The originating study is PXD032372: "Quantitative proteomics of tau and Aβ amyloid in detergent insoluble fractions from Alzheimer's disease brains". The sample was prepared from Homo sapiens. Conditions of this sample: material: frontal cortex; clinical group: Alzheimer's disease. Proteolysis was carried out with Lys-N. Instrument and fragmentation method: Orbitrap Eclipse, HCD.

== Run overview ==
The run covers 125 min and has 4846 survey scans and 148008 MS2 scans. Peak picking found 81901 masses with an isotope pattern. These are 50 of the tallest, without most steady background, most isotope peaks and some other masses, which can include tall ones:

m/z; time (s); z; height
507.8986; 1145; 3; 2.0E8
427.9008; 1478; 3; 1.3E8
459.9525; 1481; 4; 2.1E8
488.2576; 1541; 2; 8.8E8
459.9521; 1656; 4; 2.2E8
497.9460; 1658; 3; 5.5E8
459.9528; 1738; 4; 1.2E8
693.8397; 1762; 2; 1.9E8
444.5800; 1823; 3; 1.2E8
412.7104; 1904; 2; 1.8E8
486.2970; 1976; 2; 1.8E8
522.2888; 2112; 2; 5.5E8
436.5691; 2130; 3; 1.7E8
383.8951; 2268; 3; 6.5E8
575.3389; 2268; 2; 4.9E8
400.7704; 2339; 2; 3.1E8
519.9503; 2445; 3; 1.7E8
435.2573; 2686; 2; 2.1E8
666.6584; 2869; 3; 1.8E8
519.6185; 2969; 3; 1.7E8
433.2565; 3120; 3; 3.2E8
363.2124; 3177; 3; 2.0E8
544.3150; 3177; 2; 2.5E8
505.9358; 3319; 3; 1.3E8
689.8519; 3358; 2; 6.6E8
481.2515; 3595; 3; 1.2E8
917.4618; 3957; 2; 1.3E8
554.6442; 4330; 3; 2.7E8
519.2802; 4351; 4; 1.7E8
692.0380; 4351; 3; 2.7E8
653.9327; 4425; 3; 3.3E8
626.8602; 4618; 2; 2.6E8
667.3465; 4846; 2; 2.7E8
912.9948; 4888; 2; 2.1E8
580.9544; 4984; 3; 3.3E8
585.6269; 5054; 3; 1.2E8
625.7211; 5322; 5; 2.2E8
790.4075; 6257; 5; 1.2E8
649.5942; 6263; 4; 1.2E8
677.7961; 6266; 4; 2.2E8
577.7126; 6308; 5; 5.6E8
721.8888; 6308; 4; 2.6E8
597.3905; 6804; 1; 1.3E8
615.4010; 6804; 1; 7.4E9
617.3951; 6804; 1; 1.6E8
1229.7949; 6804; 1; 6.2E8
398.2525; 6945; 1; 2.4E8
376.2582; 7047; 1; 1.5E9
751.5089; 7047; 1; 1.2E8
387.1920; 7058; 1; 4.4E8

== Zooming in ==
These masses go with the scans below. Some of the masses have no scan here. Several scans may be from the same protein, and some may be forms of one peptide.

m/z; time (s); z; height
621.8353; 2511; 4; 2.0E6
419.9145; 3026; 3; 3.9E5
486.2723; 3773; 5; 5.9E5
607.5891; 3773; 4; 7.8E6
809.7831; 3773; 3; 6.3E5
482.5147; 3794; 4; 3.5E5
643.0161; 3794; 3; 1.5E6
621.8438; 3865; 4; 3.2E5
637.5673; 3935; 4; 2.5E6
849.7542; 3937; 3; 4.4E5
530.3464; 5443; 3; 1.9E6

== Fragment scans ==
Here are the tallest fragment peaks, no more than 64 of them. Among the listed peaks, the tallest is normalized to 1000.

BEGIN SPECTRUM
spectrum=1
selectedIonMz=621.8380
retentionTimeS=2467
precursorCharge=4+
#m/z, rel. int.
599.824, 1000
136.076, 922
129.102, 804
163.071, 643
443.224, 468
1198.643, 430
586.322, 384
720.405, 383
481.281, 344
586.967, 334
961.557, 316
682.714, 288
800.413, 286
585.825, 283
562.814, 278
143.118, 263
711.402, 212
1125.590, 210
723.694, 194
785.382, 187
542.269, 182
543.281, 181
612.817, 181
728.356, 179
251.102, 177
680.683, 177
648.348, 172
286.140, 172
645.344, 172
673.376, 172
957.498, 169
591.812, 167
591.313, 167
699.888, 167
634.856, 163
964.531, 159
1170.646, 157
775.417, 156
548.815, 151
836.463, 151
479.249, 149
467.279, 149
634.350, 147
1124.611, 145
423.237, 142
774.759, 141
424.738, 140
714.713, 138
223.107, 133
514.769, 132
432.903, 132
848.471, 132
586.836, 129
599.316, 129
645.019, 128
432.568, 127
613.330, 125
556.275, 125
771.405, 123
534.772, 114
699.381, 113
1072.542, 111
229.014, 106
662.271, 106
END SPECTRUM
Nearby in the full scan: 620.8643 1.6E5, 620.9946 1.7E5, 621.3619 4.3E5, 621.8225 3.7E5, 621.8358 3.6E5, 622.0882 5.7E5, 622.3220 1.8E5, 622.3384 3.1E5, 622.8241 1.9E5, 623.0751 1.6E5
Explained peaks: [(136.076, "immonium Y"), (163.071, "y2"), (432.568, "b11³⁺"), (432.903, "b11³⁺ isotope"), (514.769, "b8²⁺"), (534.772, "b9-NH3²⁺"), (543.281, "b9²⁺"), (586.322, "y10-H2O²⁺"), (591.313, "b10-NH3²⁺"), (591.812, "b10-NH3²⁺ isotope"), (599.824, "b10²⁺"), (645.019, "b16³⁺"), (648.348, "b11²⁺"), (682.714, "b17³⁺"), (720.405, "b18³⁺"), (771.405, "b6"), (774.759, "b19³⁺"), (836.463, "y7"), (848.471, "y15-H2O²⁺"), (964.531, "y8"), (1170.646, "a10"), (1198.643, "b10")]
Peptide: KERVEEKEGIPPQQQRLIYSG [0.99]
Protein: Ubiquitin-like protein NEDD8 (NEDD8, Q15843)

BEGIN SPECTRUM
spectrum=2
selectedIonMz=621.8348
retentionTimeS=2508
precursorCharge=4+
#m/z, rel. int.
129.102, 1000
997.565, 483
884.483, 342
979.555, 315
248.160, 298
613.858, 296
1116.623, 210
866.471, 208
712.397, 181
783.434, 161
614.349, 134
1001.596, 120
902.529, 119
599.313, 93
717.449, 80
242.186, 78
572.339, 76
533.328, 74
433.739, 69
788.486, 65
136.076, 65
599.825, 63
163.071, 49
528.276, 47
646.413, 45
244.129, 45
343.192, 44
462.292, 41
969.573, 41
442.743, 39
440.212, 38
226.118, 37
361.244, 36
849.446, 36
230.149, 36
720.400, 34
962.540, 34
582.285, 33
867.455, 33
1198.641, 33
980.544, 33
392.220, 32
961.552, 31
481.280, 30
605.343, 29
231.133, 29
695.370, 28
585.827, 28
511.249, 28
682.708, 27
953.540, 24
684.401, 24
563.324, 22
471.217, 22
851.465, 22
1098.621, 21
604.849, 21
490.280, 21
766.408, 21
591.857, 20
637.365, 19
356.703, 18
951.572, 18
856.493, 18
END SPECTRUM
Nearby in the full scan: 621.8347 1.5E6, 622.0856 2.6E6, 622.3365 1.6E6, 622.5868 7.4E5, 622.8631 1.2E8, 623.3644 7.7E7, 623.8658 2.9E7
The same precursor as scan 1. Shared peaks include that scan's b10, b10²⁺, b17³⁺, b18³⁺ and y2.
Explained peaks: [(136.076, "immonium Y"), (163.071, "y2"), (230.149, "a2"), (599.825, "b10²⁺"), (682.708, "b17³⁺"), (720.400, "b18³⁺"), (1198.641, "b10")]
Peptide: KERVEEKEGIPPQQQRLIYSG [0.60]; none of these [0.40]
Protein: Ubiquitin-like protein NEDD8 (NEDD8, Q15843), if the peptide is right

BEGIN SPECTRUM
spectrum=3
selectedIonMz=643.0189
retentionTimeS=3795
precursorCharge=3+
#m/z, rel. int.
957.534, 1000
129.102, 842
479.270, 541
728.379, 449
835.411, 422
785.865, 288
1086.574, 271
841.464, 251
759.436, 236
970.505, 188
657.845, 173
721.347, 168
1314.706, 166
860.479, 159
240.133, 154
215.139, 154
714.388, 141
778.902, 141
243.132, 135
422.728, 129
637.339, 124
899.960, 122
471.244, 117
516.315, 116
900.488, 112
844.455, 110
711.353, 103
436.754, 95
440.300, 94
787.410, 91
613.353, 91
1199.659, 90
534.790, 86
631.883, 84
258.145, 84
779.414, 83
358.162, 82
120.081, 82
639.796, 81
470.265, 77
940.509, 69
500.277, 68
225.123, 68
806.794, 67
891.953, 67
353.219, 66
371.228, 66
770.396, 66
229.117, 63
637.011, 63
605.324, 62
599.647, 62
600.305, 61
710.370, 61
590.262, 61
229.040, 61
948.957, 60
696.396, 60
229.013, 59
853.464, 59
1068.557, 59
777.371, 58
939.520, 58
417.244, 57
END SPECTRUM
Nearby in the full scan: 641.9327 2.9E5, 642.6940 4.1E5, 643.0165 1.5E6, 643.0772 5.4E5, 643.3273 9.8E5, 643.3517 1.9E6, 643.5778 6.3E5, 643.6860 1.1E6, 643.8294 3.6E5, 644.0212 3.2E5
Explained peaks: [(215.139, "int(EI-CO)"), (225.123, "int(EI-H2O)"), (229.117, "int(ID)"), (240.133, "b2-H2O"), (243.132, "int(EI)"), (258.145, "b2"), (353.219, "b3-H2O"), (358.162, "int(EID)"), (371.228, "b3"), (417.244, "y3"), (470.265, "y8-H2O²⁺"), (471.244, "int(IEID)"), (479.270, "y8²⁺"), (516.315, "y4"), (534.790, "y9-H2O²⁺"), (613.353, "b5"), (637.011, "precursor-H2O³⁺"), (637.339, "precursor-NH3³⁺"), (657.845, "y11²⁺"), (710.370, "b6-H2O"), (711.353, "b6-NH3"), (714.388, "y12²⁺"), (728.379, "b6"), (759.436, "y6"), (770.396, "y13-NH3²⁺"), (778.902, "y13²⁺"), (841.464, "b7"), (860.479, "y7"), (939.520, "y8-H2O"), (940.509, "y8-NH3"), (957.534, "y8"), (970.505, "b8"), (1068.557, "y9-H2O"), (1086.574, "y9"), (1199.659, "y10")]
Peptide: KEIEIDIEPTDKVERI [0.99]
Protein: Ubiquitin-like protein NEDD8 (NEDD8, Q15843)

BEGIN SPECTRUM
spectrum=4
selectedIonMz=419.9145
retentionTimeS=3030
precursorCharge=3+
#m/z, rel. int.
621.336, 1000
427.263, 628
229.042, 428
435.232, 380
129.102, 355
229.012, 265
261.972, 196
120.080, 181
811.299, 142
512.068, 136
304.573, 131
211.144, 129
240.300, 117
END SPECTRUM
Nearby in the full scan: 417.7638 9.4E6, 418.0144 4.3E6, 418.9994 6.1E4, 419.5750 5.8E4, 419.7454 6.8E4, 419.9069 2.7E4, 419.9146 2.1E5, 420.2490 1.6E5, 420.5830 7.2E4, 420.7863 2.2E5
Explained peaks: [(120.080, "b2-H2O²⁺"), (211.144, "int(PI)"), (427.263, "b4"), (435.232, "y3"), (621.336, "y5")]
Peptide: KQAVPISVPRY [0.90]
Protein: Sorting nexin-27 (SNX27, Q96L92)

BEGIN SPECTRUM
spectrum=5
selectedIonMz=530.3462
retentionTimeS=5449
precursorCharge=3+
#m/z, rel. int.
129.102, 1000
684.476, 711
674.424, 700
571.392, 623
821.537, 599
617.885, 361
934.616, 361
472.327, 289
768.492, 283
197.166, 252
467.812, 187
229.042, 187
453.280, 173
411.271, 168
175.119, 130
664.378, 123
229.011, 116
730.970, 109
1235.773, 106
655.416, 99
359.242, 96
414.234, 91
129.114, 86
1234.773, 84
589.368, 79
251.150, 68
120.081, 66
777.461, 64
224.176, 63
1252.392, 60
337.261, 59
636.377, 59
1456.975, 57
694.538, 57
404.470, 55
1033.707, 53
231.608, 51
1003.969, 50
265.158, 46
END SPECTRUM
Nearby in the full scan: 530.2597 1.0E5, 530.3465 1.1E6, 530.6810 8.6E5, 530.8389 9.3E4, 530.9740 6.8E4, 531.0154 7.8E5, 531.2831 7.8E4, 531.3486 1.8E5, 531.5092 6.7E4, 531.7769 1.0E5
Explained peaks: [(129.114, "immonium R"), (175.119, "y1"), (224.176, "b2-H2O"), (251.150, "int(LH)"), (337.261, "b3-H2O"), (359.242, "y3"), (411.271, "y7²⁺"), (453.280, "b9²⁺"), (467.812, "y8²⁺"), (472.327, "y4"), (571.392, "y5"), (589.368, "y11²⁺"), (617.885, "y12²⁺"), (655.416, "b7"), (674.424, "y13²⁺"), (684.476, "y6"), (730.970, "y14²⁺"), (768.492, "b8"), (821.537, "y7"), (934.616, "y8"), (1033.707, "y9"), (1234.773, "y12"), (1235.773, "y12 isotope")]
Peptide: KILGGSVLHLVLALR [0.99]
Protein: Ubiquitin-like protein NEDD8 (NEDD8, Q15843)

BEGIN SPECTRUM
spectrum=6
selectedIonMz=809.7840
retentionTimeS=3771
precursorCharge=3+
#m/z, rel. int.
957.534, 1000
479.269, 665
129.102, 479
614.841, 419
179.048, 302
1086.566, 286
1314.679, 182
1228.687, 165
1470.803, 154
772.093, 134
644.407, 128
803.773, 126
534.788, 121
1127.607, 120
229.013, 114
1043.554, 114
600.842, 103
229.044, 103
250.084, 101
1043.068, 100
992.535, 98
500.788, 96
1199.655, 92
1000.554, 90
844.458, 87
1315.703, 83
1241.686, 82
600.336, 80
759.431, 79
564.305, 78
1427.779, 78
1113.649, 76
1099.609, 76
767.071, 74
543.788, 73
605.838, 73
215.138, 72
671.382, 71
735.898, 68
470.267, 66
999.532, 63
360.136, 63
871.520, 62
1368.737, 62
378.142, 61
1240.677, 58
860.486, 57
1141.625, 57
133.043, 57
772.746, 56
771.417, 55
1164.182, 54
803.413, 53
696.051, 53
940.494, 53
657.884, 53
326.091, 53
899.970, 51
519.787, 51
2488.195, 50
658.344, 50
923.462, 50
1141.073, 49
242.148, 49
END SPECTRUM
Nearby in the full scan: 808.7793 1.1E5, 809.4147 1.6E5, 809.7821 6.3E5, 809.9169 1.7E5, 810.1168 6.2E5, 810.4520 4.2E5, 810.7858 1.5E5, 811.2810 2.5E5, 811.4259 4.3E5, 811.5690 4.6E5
Relative to scan 3, the neutral mass is about 500.30 Da heavier. The peaks in common include that scan's y6, y7, y8, y8²⁺, y9 and y10. Moved by the same mass: that scan's b3 to 871.520 (b8 here), b5 to 1113.649 (b10 here), b6 to 1228.687 (b11 here), b8 to 1470.803 (b13 here).
Explained peaks: [(215.138, "int(TL)"), (242.148, "b5-H2O²⁺"), (470.267, "y8-H2O²⁺"), (479.269, "y8²⁺"), (500.788, "b9²⁺"), (534.788, "y9-H2O²⁺"), (543.788, "y9²⁺"), (600.336, "y10²⁺"), (600.842, "y10²⁺ isotope"), (605.838, "b11-H2O²⁺"), (614.841, "b11²⁺"), (644.407, "y5"), (671.382, "b12²⁺"), (735.898, "b13²⁺"), (759.431, "y6"), (803.773, "precursor-H2O³⁺"), (860.486, "y7"), (871.520, "b8"), (899.970, "y15²⁺"), (940.494, "y8-NH3"), (957.534, "y8"), (992.535, "y17²⁺"), (1000.554, "b9"), (1043.068, "y18²⁺"), (1086.566, "y9"), (1099.609, "y19²⁺"), (1113.649, "b10"), (1141.625, "y20-NH3²⁺"), (1199.655, "y10"), (1228.687, "b11"), (1314.679, "y11"), (1427.779, "y12"), (1470.803, "b13")]
Peptide: KTLTGKEIEIDIEPTDKVERI [0.99]
Protein: Ubiquitin-like protein NEDD8 (NEDD8, Q15843)

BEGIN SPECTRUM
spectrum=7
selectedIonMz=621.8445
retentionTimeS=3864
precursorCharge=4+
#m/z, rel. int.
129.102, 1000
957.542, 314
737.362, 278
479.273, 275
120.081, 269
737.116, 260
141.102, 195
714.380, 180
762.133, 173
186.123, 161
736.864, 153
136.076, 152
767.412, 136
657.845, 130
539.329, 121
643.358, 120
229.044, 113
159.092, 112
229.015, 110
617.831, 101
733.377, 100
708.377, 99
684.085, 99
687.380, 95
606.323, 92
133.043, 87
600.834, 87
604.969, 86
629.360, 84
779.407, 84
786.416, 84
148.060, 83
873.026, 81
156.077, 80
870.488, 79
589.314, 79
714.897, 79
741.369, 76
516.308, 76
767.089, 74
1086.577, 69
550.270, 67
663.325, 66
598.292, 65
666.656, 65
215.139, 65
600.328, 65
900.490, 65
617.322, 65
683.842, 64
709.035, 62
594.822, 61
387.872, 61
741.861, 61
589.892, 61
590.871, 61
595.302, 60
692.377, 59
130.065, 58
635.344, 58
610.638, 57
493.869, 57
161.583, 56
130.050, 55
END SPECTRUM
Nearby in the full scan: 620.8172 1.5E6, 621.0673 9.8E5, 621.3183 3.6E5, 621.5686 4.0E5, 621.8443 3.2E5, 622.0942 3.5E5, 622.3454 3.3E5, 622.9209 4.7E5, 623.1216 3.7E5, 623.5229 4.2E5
Explained peaks: [(479.273, "y8²⁺"), (516.308, "y4"), (600.328, "y10²⁺"), (600.834, "y10²⁺ isotope"), (643.358, "b11²⁺"), (657.845, "y11²⁺"), (714.380, "y12²⁺"), (957.542, "y8"), (1086.577, "y9")]
Peptide: KTLTGK(+57.02)EIEIDIEPTDKVERI [0.10]; KTLTGKE(+57.02)IEIDIEPTDKVERI [0.05]; KTLTGKEIE(+57.02)IDIEPTDKVERI [0.05]; K(+57.02)TLTGKEIEIDIEPTDKVERI [0.05]; none of these [0.75]
Protein: Ubiquitin-like protein NEDD8 (NEDD8, Q15843), if the peptide is right

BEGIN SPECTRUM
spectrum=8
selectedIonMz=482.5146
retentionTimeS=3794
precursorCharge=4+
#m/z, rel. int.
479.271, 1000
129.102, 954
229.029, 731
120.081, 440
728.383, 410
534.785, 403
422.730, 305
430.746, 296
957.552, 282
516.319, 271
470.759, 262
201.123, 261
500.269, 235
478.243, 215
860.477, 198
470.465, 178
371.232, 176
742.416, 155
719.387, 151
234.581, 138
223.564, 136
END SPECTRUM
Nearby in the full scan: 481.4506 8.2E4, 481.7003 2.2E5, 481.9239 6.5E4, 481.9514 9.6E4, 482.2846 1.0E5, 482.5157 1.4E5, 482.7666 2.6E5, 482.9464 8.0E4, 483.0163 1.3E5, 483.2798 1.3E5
The same neutral mass as scan 3, in a different charge state and at about the same time. Recurring here: scan 3's b3, b6, y4, y7, y8 and y8²⁺.
Explained peaks: [(371.232, "b3"), (430.746, "y7²⁺"), (470.759, "y8-NH3²⁺"), (479.271, "y8²⁺"), (500.269, "b4"), (516.319, "y4"), (534.785, "y9-H2O²⁺"), (728.383, "b6"), (742.416, "y6-NH3"), (860.477, "y7"), (957.552, "y8")]
Peptide: KEIEIDIEPTDKVERI [0.90]
Protein: Ubiquitin-like protein NEDD8 (NEDD8, Q15843)

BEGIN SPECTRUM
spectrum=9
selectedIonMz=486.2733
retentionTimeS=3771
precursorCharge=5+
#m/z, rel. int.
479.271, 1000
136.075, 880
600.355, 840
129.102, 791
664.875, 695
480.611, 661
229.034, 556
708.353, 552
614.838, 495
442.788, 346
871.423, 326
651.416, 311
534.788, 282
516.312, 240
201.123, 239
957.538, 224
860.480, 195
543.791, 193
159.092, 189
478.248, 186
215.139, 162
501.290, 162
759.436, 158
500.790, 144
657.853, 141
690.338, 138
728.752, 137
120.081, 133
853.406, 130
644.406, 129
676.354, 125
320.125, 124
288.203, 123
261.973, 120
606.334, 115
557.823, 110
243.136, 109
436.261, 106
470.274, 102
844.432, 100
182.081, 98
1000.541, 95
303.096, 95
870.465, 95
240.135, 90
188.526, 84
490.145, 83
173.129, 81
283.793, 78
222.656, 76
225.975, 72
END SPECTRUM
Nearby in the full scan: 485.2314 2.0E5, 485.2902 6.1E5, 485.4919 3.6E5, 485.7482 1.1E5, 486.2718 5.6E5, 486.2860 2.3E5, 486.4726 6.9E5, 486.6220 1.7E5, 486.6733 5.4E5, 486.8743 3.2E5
The same neutral mass as scan 6, in a different charge state and at about the same time. Shared peaks include scan 6's b9²⁺, b11²⁺, y5, y6, y7, y8, y8²⁺ and y9²⁺.
Explained peaks: [(288.203, "y2"), (436.261, "b8²⁺"), (470.274, "y8-H2O²⁺"), (479.271, "y8²⁺"), (500.790, "b9²⁺"), (501.290, "b9²⁺ isotope"), (516.312, "y4"), (534.788, "y9-H2O²⁺"), (543.791, "y9²⁺"), (606.334, "b11-NH3²⁺"), (614.838, "b11²⁺"), (644.406, "y5"), (657.853, "y11²⁺"), (759.436, "y6"), (860.480, "y7"), (957.538, "y8")]
Peptide: KTLTGKEIEIDIEPTDKVERI [0.99]
Protein: Ubiquitin-like protein NEDD8 (NEDD8, Q15843)

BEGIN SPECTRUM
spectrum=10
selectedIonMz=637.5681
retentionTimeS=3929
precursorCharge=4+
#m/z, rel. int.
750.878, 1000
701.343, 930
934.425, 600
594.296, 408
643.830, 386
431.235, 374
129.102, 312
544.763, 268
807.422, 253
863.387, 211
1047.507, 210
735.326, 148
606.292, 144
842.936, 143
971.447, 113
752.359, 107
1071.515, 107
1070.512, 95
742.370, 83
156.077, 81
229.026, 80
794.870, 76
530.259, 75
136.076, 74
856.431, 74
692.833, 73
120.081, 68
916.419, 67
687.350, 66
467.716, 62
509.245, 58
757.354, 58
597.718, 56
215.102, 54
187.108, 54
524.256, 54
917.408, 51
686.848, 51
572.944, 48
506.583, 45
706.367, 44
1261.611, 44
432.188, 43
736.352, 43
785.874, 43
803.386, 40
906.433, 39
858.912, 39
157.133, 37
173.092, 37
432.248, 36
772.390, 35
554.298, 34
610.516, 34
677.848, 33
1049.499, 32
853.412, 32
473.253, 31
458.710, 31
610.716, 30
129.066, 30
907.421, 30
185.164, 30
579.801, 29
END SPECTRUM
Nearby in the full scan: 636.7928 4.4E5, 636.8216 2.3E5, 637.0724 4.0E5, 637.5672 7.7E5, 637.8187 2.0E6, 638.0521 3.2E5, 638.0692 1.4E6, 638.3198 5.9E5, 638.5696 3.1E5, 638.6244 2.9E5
Explained peaks: [(120.081, "immonium F"), (129.066, "y1-H2O"), (187.108, "int(VD-CO)"), (215.102, "int(VD)"), (431.235, "y3"), (458.710, "b9-H2O²⁺"), (467.716, "b9²⁺"), (473.253, "b5-H2O"), (509.245, "y8²⁺"), (524.256, "b10²⁺"), (544.763, "y9²⁺"), (594.296, "y10²⁺"), (606.292, "b6"), (643.830, "y11²⁺"), (692.833, "y12-NH3²⁺"), (701.343, "y12²⁺"), (735.326, "b7"), (742.370, "y13-NH3²⁺"), (750.878, "y13²⁺"), (807.422, "y14²⁺"), (842.936, "y15²⁺"), (863.387, "b8"), (906.433, "a9"), (916.419, "b9-H2O"), (934.425, "b9"), (1047.507, "b10"), (1070.512, "y9-H2O"), (1071.515, "y9-H2O isotope"), (1261.611, "b12")]
Peptide: KGFGTDEQAIVDVVANRSNDQRQ [0.99]
Protein: Annexin A7 (ANXA7, P20073)

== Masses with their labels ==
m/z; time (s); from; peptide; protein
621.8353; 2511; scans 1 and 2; KERVEEKEGIPPQQQRLIYSG; NEDD8
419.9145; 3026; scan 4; KQAVPISVPRY; SNX27
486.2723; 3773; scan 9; KTLTGKEIEIDIEPTDKVERI; NEDD8
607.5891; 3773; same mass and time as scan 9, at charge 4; KTLTGKEIEIDIEPTDKVERI; NEDD8
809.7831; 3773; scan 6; KTLTGKEIEIDIEPTDKVERI; NEDD8
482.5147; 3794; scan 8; KEIEIDIEPTDKVERI; NEDD8
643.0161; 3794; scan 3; KEIEIDIEPTDKVERI; NEDD8
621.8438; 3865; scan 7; KTLTGK(+57.02)EIEIDIEPTDKVERI (only a guess); NEDD8, if the peptide is right
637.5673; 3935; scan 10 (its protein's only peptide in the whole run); KGFGTDEQAIVDVVANRSNDQRQ; ANXA7 (rests on one peptide)
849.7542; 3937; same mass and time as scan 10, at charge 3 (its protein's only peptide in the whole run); KGFGTDEQAIVDVVANRSNDQRQ; ANXA7 (rests on one peptide)
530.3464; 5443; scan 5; KILGGSVLHLVLALR; NEDD8

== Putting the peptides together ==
- Scans 1, 3, 5, 6, 8 and 9: 4 peptides of Ubiquitin-like protein NEDD8 (NEDD8, Q15843). These scans cover residues 6-47 and 60-74 of its 81 residues. Scans 2 and 7 may belong here too.